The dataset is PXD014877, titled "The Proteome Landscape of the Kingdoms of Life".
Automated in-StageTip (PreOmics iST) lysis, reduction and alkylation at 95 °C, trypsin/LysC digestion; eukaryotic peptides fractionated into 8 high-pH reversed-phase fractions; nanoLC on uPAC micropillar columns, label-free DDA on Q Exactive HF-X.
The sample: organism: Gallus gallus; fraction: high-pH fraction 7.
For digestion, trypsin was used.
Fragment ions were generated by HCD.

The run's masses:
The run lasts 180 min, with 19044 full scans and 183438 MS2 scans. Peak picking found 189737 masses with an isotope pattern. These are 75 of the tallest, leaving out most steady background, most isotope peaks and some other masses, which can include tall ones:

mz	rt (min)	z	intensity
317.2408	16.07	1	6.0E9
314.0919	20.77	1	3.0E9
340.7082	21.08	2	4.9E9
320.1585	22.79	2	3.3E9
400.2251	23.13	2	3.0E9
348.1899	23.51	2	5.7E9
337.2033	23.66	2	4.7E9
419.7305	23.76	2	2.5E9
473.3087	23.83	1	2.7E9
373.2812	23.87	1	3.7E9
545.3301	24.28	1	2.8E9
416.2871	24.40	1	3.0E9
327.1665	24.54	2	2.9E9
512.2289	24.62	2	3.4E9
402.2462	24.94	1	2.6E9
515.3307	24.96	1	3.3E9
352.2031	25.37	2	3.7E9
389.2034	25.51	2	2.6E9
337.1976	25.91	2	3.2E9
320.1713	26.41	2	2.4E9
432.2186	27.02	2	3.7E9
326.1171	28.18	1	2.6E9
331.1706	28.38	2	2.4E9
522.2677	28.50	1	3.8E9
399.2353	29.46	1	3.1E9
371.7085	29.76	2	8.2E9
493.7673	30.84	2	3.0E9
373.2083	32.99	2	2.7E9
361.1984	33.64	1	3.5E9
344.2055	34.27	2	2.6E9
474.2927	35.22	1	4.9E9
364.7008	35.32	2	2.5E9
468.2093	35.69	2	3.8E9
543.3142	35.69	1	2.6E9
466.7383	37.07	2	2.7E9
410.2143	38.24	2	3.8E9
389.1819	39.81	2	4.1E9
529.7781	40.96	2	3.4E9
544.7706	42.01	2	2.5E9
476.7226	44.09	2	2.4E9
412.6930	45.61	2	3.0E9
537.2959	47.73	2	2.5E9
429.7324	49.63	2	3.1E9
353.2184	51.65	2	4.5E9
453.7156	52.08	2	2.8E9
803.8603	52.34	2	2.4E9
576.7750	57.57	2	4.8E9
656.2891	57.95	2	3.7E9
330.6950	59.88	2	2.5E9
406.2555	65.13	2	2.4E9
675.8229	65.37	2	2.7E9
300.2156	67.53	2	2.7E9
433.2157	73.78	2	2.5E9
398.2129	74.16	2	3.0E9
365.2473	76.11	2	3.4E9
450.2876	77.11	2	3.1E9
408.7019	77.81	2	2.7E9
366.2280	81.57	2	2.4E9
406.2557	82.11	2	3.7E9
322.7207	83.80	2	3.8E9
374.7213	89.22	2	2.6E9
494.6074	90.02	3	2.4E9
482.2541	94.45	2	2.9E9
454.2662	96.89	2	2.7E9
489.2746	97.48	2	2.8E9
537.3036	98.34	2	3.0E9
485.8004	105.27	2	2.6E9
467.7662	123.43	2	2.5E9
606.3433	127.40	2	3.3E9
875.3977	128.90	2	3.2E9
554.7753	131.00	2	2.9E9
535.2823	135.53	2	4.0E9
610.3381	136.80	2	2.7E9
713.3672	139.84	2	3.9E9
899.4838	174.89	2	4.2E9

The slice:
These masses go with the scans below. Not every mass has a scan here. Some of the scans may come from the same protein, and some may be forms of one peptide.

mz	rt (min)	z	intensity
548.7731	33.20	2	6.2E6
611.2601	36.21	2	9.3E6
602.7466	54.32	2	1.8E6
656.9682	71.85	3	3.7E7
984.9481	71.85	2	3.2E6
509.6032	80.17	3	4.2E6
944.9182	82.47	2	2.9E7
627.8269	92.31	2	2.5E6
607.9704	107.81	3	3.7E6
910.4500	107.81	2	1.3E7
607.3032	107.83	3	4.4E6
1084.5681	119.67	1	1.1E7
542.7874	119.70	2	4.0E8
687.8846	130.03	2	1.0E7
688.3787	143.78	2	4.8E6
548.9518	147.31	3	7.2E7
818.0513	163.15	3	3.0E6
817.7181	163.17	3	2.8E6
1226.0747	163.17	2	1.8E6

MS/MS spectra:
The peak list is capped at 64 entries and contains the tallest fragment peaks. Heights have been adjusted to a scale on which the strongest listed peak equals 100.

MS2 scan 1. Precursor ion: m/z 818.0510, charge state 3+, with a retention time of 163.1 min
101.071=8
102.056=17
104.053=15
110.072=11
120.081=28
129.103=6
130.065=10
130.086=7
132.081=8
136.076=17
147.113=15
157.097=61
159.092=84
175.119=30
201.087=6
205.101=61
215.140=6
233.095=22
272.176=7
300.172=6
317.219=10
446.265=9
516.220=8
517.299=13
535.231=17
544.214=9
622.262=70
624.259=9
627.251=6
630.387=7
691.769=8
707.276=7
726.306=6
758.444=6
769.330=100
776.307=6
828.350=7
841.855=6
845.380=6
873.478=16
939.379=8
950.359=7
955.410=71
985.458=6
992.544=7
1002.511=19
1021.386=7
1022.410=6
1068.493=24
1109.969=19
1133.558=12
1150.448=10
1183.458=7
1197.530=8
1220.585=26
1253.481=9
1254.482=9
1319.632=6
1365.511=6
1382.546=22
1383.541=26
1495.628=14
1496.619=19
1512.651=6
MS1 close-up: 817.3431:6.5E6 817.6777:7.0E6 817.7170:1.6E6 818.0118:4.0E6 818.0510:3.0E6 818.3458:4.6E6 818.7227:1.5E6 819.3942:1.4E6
Ranking:
1. WNTDNTLGTEVSMEDQLAEGLK at M+1 - 0.98
Ions assigned: 101.071 -> imm(Q) | 102.056 -> imm(E) | 104.053 -> imm(M) | 129.103 -> y_1-H2O | 130.086 -> y_1-NH3 | 147.113 -> y_1 | 159.092 -> imm(W) | 317.219 -> y_3 | 446.265 -> y_4 | 517.299 -> y_5 | 630.387 -> y_6 | 758.444 -> y_7 | 828.350 -> b_7-NH3 | 845.380 -> b_7 | 873.478 -> y_8 | 1002.511 -> y_9 | 1133.558 -> y_10 | 1220.585 -> y_11

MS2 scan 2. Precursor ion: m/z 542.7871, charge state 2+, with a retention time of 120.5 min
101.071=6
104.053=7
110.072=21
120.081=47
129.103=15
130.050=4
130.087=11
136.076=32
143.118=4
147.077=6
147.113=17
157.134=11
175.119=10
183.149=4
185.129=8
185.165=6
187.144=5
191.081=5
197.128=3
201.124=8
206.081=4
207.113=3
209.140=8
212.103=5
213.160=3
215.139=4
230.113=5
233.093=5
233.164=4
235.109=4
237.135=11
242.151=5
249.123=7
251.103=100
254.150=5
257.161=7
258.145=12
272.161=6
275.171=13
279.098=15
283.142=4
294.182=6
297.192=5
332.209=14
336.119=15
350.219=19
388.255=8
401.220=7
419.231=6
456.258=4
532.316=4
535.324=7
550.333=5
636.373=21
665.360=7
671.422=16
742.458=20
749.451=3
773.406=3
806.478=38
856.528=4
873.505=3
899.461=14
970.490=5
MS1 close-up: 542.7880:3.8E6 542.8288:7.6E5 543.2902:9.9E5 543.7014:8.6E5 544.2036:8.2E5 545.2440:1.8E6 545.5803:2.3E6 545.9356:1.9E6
Ranking:
1. DYGLTFIQK - 0.99
Ions assigned: 101.071 -> imm(Q) | 120.081 -> imm(F) | 129.103 -> y_1-H2O | 130.087 -> y_1-NH3 | 136.076 -> imm(Y) | 147.113 -> y_1 | 187.144 -> int. LT-CO | 197.128 -> int. LT-H2O | 215.139 -> int. LT | 242.151 -> int. IQ | 249.123 -> int. TF | 251.103 -> a_2 | 254.150 -> int. GLT-H2O | 257.161 -> y_2-H2O | 258.145 -> y_2-NH3 | 272.161 -> int. GLT | 275.171 -> y_2 | 279.098 -> b_2 | 336.119 -> b_3 | 388.255 -> y_3 | 419.231 -> int. GLTF | 535.324 -> y_4 | 636.373 -> y_5 | 749.451 -> y_6 | 806.478 -> y_7

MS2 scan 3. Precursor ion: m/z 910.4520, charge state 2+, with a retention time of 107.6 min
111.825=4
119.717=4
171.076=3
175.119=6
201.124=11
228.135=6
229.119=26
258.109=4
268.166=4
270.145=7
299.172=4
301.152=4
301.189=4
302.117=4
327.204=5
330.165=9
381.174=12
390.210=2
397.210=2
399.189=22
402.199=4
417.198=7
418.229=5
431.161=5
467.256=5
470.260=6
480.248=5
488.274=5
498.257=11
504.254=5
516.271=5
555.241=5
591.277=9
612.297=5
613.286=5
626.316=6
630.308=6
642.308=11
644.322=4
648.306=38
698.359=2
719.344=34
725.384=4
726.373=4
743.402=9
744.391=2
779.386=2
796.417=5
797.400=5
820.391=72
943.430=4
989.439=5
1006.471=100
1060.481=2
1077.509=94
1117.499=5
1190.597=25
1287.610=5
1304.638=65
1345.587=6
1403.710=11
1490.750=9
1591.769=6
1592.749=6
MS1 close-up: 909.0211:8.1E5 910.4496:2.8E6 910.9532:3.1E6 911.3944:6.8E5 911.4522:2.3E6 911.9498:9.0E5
Ranking:
1. VETSVNLAWTAGSNNTR - 0.99
Ions assigned: 175.119 -> y_1 | 201.124 -> a_2 | 228.135 -> int. NL | 229.119 -> b_2 | 299.172 -> int. NLA | 301.152 -> int. SVN | 327.204 -> int. VNL | 330.165 -> b_3 | 390.210 -> y_3 | 399.189 -> b_4-H2O | 402.199 -> int. TSVN | 417.198 -> b_4 | 488.274 -> a_5 | 498.257 -> b_5-H2O | 504.254 -> y_4 | 516.271 -> b_5 | 591.277 -> y_5 | 612.297 -> b_6-H2O | 613.286 -> b_6-NH3 | 630.308 -> b_6 | 648.306 -> y_6 | 719.344 -> y_7 | 725.384 -> b_7-H2O | 726.373 -> b_7-NH3 | 743.402 -> b_7 | 796.417 -> b_8-H2O | 797.400 -> b_8-NH3 | 820.391 -> y_8 | 989.439 -> y_9-NH3 | 1006.471 -> y_9 | 1060.481 -> y_10-NH3 | 1077.509 -> y_10 | 1190.597 -> y_11 | 1287.610 -> y_12-NH3 | 1304.638 -> y_12 | 1403.710 -> y_13 | 1490.750 -> y_14 | 1591.769 -> y_15

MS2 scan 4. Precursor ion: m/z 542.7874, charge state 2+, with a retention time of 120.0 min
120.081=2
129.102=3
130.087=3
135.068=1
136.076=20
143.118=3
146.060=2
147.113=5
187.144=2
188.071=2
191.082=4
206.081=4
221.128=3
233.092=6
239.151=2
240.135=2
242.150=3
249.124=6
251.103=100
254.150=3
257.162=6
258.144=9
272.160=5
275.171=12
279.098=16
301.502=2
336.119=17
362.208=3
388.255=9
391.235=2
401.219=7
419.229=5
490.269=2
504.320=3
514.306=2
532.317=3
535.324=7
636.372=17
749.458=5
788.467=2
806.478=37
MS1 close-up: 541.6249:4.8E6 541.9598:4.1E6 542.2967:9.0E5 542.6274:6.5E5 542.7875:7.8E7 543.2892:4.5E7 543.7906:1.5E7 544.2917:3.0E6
The same precursor as scan 2. The peaks in common include scan 2's b_3, y_1, y_2, y_3, y_4, y_5, y_6 and y_7.
Ranking:
1. DYGLTFIQK - 0.99
Ions assigned: 120.081 -> imm(F) | 129.102 -> y_1-H2O | 130.087 -> y_1-NH3 | 136.076 -> imm(Y) | 147.113 -> y_1 | 221.128 -> int. TF-CO | 242.150 -> int. IQ | 249.124 -> int. TF | 251.103 -> a_2 | 254.150 -> int. GLT-H2O | 257.162 -> y_2-H2O | 258.144 -> y_2-NH3 | 272.160 -> int. GLT | 275.171 -> y_2 | 279.098 -> b_2 | 336.119 -> b_3 | 362.208 -> int. LTF | 388.255 -> y_3 | 419.229 -> int. GLTF | 490.269 -> int. TFIQ | 535.324 -> y_4 | 636.372 -> y_5 | 749.458 -> y_6 | 788.467 -> y_7-H2O | 806.478 -> y_7

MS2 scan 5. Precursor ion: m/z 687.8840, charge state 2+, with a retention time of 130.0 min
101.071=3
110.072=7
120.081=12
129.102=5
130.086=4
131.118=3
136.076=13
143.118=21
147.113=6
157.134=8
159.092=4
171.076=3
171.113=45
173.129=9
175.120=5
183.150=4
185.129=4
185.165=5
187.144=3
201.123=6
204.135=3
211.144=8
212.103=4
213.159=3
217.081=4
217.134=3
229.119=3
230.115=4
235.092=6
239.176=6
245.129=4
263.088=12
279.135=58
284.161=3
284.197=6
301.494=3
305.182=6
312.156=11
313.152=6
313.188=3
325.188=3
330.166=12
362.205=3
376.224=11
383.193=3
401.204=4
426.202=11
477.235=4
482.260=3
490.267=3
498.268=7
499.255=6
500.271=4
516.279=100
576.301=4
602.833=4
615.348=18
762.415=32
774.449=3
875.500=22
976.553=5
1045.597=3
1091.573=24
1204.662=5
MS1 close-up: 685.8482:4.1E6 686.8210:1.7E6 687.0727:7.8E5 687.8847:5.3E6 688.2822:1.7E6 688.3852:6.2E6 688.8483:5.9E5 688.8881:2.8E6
Ranking:
1. VALDTIFVPNTGK - 0.99
Ions assigned: 120.081 -> imm(F) | 129.102 -> y_1-H2O | 130.086 -> y_1-NH3 | 143.118 -> a_2 | 147.113 -> y_1 | 157.134 -> int. AL-CO | 171.113 -> b_2 | 185.129 -> int. AL | 201.123 -> int. LD-CO | 204.135 -> y_2 | 212.103 -> int. PN | 217.081 -> int. DT | 229.119 -> int. LD | 284.197 -> b_3 | 305.182 -> y_3 | 312.156 -> int. LDT-H2O | 313.152 -> int. PNT | 330.166 -> int. LDT | 362.205 -> int. TIF | 401.204 -> int. ALDT | 477.235 -> int. DTIF | 482.260 -> b_5-H2O | 498.268 -> y_5-H2O | 499.255 -> y_5-NH3 | 500.271 -> b_5 | 516.279 -> y_5 | 602.833 -> y_11²⁺ | 615.348 -> y_6 | 762.415 -> y_7 | 875.500 -> y_8 | 976.553 -> y_9 | 1091.573 -> y_10 | 1204.662 -> y_11

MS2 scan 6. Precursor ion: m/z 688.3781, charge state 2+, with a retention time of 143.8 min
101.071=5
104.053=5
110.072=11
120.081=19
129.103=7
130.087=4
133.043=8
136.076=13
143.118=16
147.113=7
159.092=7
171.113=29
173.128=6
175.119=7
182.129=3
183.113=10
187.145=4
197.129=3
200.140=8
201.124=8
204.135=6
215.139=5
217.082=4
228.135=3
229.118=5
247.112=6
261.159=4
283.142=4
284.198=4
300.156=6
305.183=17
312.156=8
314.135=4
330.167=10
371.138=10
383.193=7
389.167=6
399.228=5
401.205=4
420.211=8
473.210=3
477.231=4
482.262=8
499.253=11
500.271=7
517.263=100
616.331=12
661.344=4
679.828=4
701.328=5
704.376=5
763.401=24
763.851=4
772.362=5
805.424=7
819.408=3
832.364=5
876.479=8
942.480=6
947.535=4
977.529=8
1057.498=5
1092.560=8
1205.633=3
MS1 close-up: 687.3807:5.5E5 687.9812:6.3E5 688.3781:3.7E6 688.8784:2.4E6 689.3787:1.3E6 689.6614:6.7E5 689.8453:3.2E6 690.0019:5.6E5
Against scan 5, this peptide measures about 0.99 Da heavier. The peaks in common include scan 5's b_2, b_3, b_5, y_1, y_2 and y_3. Shifted by that mass: that scan's y_5 to 517.263, y_6 to 616.331, y_7 to 763.401, y_8 to 876.479, y_9 to 977.529.
Ranking:
1. VALDTIFVPN[Deamidated]TGK - 0.99
Ions assigned: 120.081 -> imm(F) | 129.103 -> y_1-H2O | 130.087 -> y_1-NH3 | 143.118 -> a_2 | 147.113 -> y_1 | 171.113 -> b_2 | 187.145 -> int. TI-CO | 197.129 -> int. VP | 201.124 -> int. LD-CO | 204.135 -> y_2 | 215.139 -> int. TI | 217.082 -> int. DT | 229.118 -> int. LD | 261.159 -> int. IF | 284.198 -> b_3 | 300.156 -> y_6-NH3²⁺ | 305.183 -> y_3 | 312.156 -> int. VPN[Deamidated] | 314.135 -> int. PN[Deamidated]T | 330.167 -> int. LDT | 399.228 -> b_4 | 401.205 -> int. ALDT | 420.211 -> y_4 | 482.262 -> b_5-H2O | 499.253 -> y_5-H2O | 500.271 -> b_5 | 517.263 -> y_5 | 616.331 -> y_6 | 763.401 -> y_7 | 876.479 -> y_8 | 977.529 -> y_9 | 1092.560 -> y_10 | 1205.633 -> y_11

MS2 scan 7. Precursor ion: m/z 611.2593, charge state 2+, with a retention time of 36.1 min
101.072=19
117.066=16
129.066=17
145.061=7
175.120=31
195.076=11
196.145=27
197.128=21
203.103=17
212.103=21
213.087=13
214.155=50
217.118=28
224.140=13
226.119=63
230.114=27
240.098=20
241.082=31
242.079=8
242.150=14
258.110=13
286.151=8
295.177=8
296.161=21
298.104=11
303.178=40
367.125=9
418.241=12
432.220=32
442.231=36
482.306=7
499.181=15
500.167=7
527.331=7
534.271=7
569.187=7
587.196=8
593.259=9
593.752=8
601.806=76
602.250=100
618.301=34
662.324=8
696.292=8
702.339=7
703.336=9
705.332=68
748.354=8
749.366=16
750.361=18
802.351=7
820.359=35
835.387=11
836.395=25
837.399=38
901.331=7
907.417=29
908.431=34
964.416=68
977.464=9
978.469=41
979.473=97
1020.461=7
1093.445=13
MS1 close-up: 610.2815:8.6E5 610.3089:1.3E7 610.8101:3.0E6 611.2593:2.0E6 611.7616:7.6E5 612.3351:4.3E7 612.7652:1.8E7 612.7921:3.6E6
Ranking:
1. QEGSDSWEQR - 0.99
Ions assigned: 101.072 -> a_1 | 175.120 -> y_1 | 230.114 -> a_2 | 240.098 -> b_2-H2O | 241.082 -> b_2-NH3 | 258.110 -> b_2 | 286.151 -> y_2-NH3 | 298.104 -> b_3-NH3 | 303.178 -> y_2 | 432.220 -> y_3 | 499.181 -> b_5-H2O | 500.167 -> b_5-NH3 | 587.196 -> b_6-NH3 | 602.250 -> prec-H2O²⁺ | 618.301 -> y_4 | 705.332 -> y_5 | 802.351 -> y_6-H2O | 820.359 -> y_6 | 901.331 -> b_8-H2O | 964.416 -> y_8 | 1093.445 -> y_9
Likely interfering peptide: QIAASSQDSVGR (2+, m/z 609.81): 242.150 -> b_2 | 418.241 -> y_4 | 748.354 -> y_7 | 835.387 -> y_8 | 977.464 -> y_10

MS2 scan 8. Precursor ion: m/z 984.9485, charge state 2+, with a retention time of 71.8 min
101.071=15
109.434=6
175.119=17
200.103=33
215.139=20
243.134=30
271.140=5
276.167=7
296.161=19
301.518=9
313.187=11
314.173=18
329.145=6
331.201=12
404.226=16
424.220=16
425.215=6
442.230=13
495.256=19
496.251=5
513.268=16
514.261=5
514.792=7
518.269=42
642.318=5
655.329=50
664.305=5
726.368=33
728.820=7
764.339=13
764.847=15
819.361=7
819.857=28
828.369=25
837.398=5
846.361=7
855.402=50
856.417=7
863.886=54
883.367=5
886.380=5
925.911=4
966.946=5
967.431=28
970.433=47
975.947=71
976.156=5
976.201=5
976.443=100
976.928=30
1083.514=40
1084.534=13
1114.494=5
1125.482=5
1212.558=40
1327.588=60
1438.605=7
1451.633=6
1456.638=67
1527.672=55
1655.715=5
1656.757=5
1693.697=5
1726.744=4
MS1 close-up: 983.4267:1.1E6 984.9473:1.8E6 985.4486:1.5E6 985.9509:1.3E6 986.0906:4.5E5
Ranking:
1. ELAQAEDELDEAHNQTR - 0.99
Ions assigned: 101.071 -> imm(Q) | 175.119 -> y_1 | 200.103 -> int. AQ | 215.139 -> a_2 | 243.134 -> b_2 | 271.140 -> int. AQA | 276.167 -> y_2 | 296.161 -> b_3-H2O | 313.187 -> int. LAQ | 314.173 -> b_3 | 329.145 -> int. QAE | 404.226 -> y_3 | 424.220 -> b_4-H2O | 442.230 -> b_4 | 495.256 -> b_5-H2O | 513.268 -> b_5 | 518.269 -> y_4 | 655.329 -> y_5 | 664.305 -> y_11²⁺ | 726.368 -> y_6 | 728.820 -> y_12²⁺ | 764.339 -> y_13²⁺ | 764.847 -> y_13²⁺ M+1 | 819.361 -> y_14-H2O²⁺ | 819.857 -> y_14-NH3²⁺ | 828.369 -> y_14²⁺ | 837.398 -> y_7-H2O | 855.402 -> y_7 | 863.886 -> y_15²⁺ | 886.380 -> b_8 | 970.433 -> y_8 | 975.947 -> prec-H2O²⁺ | 976.443 -> prec-NH3²⁺ | 1083.514 -> y_9 | 1114.494 -> b_10 | 1212.558 -> y_10 | 1327.588 -> y_11 | 1451.633 -> b_13 | 1456.638 -> y_12 | 1527.672 -> y_13 | 1655.715 -> y_14

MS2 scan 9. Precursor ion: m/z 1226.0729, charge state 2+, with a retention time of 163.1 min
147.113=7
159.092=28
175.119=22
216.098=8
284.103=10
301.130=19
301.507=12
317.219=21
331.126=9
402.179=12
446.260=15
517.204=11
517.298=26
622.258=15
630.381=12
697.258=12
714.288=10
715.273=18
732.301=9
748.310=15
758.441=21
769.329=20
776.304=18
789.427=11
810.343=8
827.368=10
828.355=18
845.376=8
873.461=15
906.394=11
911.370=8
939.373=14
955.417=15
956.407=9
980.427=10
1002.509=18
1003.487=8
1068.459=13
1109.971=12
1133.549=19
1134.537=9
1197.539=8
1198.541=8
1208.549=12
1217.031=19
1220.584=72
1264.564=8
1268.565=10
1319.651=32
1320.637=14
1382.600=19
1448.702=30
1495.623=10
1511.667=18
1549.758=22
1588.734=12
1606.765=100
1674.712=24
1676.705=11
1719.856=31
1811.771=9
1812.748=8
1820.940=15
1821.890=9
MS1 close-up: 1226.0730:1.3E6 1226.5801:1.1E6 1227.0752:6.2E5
Ranking:
1. WNTDNTLGTEVSMEDQLAEGLK - 0.99
Ions assigned: 147.113 -> y_1 | 159.092 -> imm(W) | 216.098 -> int. NT | 284.103 -> b_2-NH3 | 301.130 -> b_2 | 317.219 -> y_3 | 331.126 -> int. NTD | 402.179 -> b_3 | 446.260 -> y_4 | 517.204 -> b_4 | 517.298 -> y_5 | 630.381 -> y_6 | 714.288 -> b_6-H2O | 715.273 -> b_6-NH3 | 732.301 -> b_6 | 758.441 -> y_7 | 827.368 -> b_7-H2O | 828.355 -> b_7-NH3 | 845.376 -> b_7 | 873.461 -> y_8 | 1002.509 -> y_9 | 1133.549 -> y_10 | 1220.584 -> y_11 | 1319.651 -> y_12 | 1448.702 -> y_13 | 1549.758 -> y_14 | 1588.734 -> y_15-H2O | 1606.765 -> y_15 | 1719.856 -> y_16

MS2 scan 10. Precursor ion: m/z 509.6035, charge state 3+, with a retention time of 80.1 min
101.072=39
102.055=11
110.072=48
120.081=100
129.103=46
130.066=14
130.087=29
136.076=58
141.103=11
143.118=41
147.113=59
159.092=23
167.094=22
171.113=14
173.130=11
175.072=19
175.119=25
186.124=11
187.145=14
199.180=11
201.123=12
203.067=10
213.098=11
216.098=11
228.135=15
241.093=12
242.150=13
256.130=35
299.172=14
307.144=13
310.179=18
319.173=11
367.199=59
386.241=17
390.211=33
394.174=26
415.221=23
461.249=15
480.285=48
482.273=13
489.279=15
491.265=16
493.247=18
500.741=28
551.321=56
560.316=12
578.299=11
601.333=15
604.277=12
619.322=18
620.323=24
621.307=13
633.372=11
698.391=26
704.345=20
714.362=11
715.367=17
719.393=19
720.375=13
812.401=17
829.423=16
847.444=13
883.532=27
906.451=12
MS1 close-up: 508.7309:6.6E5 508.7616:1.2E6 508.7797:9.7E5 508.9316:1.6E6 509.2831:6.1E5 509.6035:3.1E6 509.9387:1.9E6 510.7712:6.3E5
Ranking:
1. SK[Carbamidomethyl]LSQNNFALGYK - 0.60
2. [Carbamidomethyl]-SKLSQNNFALGYK - 0.15
Ions assigned (first sequence): 101.072 -> imm(Q) | 120.081 -> imm(F) | 129.103 -> y_1-H2O | 130.087 -> y_1-NH3 | 136.076 -> imm(Y) | 143.118 -> int. LG-CO | 147.113 -> y_1 | 171.113 -> int. LG | 173.130 -> int. LS-CO | 201.123 -> int. LS | 216.098 -> int. SQ | 228.135 -> b_4-H2O²⁺ | 242.150 -> int. ALG | 256.130 -> b_2-NH3 | 310.179 -> y_2 | 367.199 -> y_3 | 386.241 -> b_3 | 480.285 -> y_4 | 551.321 -> y_5 | 601.333 -> b_5 | 619.322 -> y_11-NH3²⁺ | 698.391 -> y_6 | 715.367 -> b_6 | 720.375 -> y_12²⁺ | 812.401 -> b_7-NH3 | 829.423 -> b_7

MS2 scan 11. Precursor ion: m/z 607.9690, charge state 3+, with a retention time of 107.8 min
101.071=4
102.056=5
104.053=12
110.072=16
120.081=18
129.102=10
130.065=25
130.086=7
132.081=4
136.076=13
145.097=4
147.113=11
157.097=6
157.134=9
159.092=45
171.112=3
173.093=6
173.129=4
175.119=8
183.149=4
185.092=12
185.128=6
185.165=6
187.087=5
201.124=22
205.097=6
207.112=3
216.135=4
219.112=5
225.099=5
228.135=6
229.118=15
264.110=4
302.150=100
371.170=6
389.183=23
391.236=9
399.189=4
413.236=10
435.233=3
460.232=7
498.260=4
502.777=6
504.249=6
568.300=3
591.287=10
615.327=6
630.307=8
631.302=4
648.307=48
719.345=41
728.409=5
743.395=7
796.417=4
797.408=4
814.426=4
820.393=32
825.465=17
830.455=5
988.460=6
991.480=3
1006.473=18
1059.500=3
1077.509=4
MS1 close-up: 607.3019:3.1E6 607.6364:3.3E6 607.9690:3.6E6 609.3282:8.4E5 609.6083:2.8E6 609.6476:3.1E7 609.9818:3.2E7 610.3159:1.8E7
Ranking:
1. VETSVNLAWTAGSNNTR at M+2 - 0.99
Ions assigned: 102.056 -> imm(E) | 145.097 -> int. TA-CO | 157.134 -> int. LA-CO | 159.092 -> imm(W) | 173.093 -> int. TA | 175.119 -> y_1 | 185.128 -> int. LA | 201.124 -> a_2 | 228.135 -> int. NL | 229.118 -> b_2 | 399.189 -> b_4-H2O | 498.260 -> b_5-H2O | 504.249 -> y_4 | 591.287 -> y_5 | 630.307 -> b_6 | 648.307 -> y_6 | 719.345 -> y_7 | 743.395 -> b_7 | 796.417 -> b_8-H2O | 797.408 -> b_8-NH3 | 814.426 -> b_8 | 820.393 -> y_8 | 988.460 -> y_9-H2O | 1006.473 -> y_9 | 1059.500 -> y_10-H2O | 1077.509 -> y_10

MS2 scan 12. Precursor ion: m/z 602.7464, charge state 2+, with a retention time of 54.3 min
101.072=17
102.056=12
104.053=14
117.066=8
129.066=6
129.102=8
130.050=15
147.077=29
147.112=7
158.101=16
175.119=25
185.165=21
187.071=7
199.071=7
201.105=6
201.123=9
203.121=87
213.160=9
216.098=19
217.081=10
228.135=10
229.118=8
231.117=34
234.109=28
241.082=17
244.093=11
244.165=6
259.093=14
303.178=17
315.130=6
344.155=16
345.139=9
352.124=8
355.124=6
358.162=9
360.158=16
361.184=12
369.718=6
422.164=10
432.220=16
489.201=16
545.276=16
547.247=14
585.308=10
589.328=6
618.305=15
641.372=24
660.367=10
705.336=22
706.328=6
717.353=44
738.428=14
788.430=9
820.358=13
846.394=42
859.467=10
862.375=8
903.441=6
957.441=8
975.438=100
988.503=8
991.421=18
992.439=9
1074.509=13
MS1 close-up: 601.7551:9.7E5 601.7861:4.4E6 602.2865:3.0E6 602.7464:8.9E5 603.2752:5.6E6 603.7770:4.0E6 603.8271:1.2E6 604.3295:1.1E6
Relative to scan 7, this peptide measures about 17.03 Da lighter. Shared peaks include scan 7's y_1, y_2, y_3, y_4, y_5 and y_6. Moved by the same mass: scan 7's b_2 to 241.082.
Ranking:
1. [Gln->pyro-Glu]-QEGSDSWEQR - 0.90
Ions assigned: 101.072 -> imm(Q) | 102.056 -> imm(E) | 175.119 -> y_1 | 241.082 -> b_2 | 303.178 -> y_2 | 432.220 -> y_3 | 618.305 -> y_4 | 705.336 -> y_5 | 820.358 -> y_6

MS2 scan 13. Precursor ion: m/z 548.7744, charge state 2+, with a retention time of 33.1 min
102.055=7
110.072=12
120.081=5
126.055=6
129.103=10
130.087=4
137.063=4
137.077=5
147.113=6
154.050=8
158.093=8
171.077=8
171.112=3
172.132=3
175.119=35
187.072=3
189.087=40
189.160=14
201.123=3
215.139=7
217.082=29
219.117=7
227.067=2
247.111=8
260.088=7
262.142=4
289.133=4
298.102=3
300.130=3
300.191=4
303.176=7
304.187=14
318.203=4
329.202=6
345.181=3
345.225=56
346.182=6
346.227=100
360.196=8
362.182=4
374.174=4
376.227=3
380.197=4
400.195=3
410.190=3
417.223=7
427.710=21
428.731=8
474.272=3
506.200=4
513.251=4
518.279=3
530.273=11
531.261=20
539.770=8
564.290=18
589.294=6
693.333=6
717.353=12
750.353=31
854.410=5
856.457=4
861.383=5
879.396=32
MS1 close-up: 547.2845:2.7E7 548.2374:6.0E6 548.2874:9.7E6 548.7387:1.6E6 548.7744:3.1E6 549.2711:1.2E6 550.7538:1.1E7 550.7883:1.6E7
Ranking:
1. EIHQDELGR - 0.90
Ions assigned: 102.055 -> a_1 | 110.072 -> imm(H) | 158.093 -> y_1-NH3 | 175.119 -> y_1 | 215.139 -> a_2 | 345.225 -> y_3 | 362.182 -> b_3-H2O | 380.197 -> b_3 | 427.710 -> y_7²⁺ | 474.272 -> y_4 | 539.770 -> prec-H2O²⁺ | 589.294 -> y_5 | 717.353 -> y_6 | 854.410 -> y_7

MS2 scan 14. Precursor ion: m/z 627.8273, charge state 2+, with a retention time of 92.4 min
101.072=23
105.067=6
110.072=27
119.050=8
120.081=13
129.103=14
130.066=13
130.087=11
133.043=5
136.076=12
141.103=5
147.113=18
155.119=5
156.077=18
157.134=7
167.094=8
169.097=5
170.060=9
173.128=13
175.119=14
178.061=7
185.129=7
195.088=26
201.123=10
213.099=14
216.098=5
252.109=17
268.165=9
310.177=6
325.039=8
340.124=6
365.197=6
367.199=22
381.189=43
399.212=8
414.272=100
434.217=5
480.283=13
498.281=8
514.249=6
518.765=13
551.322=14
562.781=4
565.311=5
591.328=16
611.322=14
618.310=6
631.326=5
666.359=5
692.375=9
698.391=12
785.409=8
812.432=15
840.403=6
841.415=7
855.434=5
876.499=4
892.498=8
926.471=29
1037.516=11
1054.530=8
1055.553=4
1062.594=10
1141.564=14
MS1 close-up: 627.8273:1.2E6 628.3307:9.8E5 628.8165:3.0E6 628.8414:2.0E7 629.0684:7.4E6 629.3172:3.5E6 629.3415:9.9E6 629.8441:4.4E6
Ranking:
1. LSQNNFALGYK - 0.99
Ions assigned: 101.072 -> imm(Q) | 120.081 -> imm(F) | 129.103 -> y_1-H2O | 130.087 -> y_1-NH3 | 136.076 -> imm(Y) | 147.113 -> y_1 | 173.128 -> a_2 | 201.123 -> b_2 | 310.177 -> y_2 | 367.199 -> y_3 | 480.283 -> y_4 | 551.322 -> y_5 | 562.781 -> y_10-NH3²⁺ | 698.391 -> y_6 | 812.432 -> y_7 | 926.471 -> y_8 | 1037.516 -> y_9-NH3 | 1054.530 -> y_9 | 1141.564 -> y_10

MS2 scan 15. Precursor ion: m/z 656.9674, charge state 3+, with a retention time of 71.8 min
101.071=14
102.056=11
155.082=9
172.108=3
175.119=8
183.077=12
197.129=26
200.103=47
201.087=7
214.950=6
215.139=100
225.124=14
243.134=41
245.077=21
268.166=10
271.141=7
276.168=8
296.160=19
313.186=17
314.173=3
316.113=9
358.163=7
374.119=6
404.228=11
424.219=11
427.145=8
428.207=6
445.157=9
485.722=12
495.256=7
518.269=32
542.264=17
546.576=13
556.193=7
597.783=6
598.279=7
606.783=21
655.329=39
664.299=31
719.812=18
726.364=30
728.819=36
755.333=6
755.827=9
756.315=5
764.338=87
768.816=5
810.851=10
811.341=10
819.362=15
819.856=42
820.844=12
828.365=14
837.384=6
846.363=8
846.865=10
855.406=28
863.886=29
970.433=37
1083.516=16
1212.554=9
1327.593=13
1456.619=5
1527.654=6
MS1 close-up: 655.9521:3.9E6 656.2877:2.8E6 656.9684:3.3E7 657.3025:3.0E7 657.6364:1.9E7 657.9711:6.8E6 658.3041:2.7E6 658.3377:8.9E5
Same neutral mass as scan 8, at another charge and at about the same time. The peaks in common include scan 8's y_11, y_11²⁺, y_12, y_12²⁺, y_13, y_13²⁺, y_14²⁺ and y_15²⁺.
Ranking:
1. ELAQAEDELDEAHNQTR - 0.99
Ions assigned: 101.071 -> imm(Q) | 102.056 -> a_1 | 172.108 -> int. AQ-CO | 175.119 -> y_1 | 183.077 -> int. AE-H2O | 200.103 -> int. AQ | 201.087 -> int. AE | 215.139 -> a_2 | 225.124 -> b_2-H2O | 243.134 -> b_2 | 245.077 -> int. ED | 271.141 -> int. AQA | 276.168 -> y_2 | 296.160 -> b_3-H2O | 313.186 -> int. LAQ | 314.173 -> b_3 | 316.113 -> int. AED | 358.163 -> int. DEL | 374.119 -> int. EDE | 404.228 -> y_3 | 424.219 -> b_4-H2O | 428.207 -> y_7²⁺ | 445.157 -> int. AEDE | 485.722 -> y_8²⁺ | 495.256 -> b_5-H2O | 518.269 -> y_4 | 542.264 -> y_9²⁺ | 597.783 -> y_10-H2O²⁺ | 598.279 -> y_10-H2O²⁺ M+1 | 606.783 -> y_10²⁺ | 655.329 -> y_5 | 664.299 -> y_11²⁺ | 719.812 -> y_12-H2O²⁺ | 726.364 -> y_6 | 728.819 -> y_12²⁺ | 755.333 -> y_13-H2O²⁺ | 755.827 -> y_13-NH3²⁺ | 764.338 -> y_13²⁺ | 819.362 -> y_14-H2O²⁺ | 819.856 -> y_14-NH3²⁺ | 828.365 -> y_14²⁺ | 855.406 -> y_7 | 863.886 -> y_15²⁺ | 970.433 -> y_8 | 1083.516 -> y_9 | 1212.554 -> y_10 | 1327.593 -> y_11 | 1456.619 -> y_12 | 1527.654 -> y_13

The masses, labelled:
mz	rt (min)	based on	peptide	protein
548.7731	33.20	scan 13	EIHQDELGR	CCDC102A
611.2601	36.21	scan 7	QEGSDSWEQR	CCDC102A
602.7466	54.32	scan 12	[Gln->pyro-Glu]-QEGSDSWEQR	CCDC102A
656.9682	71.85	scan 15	ELAQAEDELDEAHNQTR	CCDC102A
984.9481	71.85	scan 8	ELAQAEDELDEAHNQTR	CCDC102A
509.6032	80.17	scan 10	SK[Carbamidomethyl]LSQNNFALGYK (uncertain)	VDAC3, if the peptide is right
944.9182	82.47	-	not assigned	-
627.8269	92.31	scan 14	LSQNNFALGYK	VDAC3
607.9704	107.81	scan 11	VETSVNLAWTAGSNNTR at M+2	VDAC3
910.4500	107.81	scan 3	VETSVNLAWTAGSNNTR	VDAC3
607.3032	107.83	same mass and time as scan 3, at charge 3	VETSVNLAWTAGSNNTR	VDAC3
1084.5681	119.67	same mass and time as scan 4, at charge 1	DYGLTFIQK	VDAC3
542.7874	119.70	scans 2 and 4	DYGLTFIQK	VDAC3
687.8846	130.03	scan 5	VALDTIFVPNTGK	VDAC3
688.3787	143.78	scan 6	VALDTIFVPN[Deamidated]TGK	VDAC3
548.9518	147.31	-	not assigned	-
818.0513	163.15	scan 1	WNTDNTLGTEVSMEDQLAEGLK at M+1	VDAC3
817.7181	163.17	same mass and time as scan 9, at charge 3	WNTDNTLGTEVSMEDQLAEGLK	VDAC3
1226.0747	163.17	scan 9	WNTDNTLGTEVSMEDQLAEGLK	VDAC3

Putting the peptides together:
- Scans 1, 2, 3, 4, 5, 6, 9, 11 and 14: 5 peptides of Non-selective voltage-gated ion channel VDAC3 (VDAC3, A0A8V0Z4P3). These scans cover residues 88-131, 186-196 and 224-240 of its 305 residues. Scan 10 may belong here too.
- Scans 7, 8, 12, 13 and 15: 3 peptides of Coiled-coil domain-containing protein 102A (CCDC102A, A0A1D5P017). These scans cover residues 202-211, 304-312 and 457-473 of its 540 residues.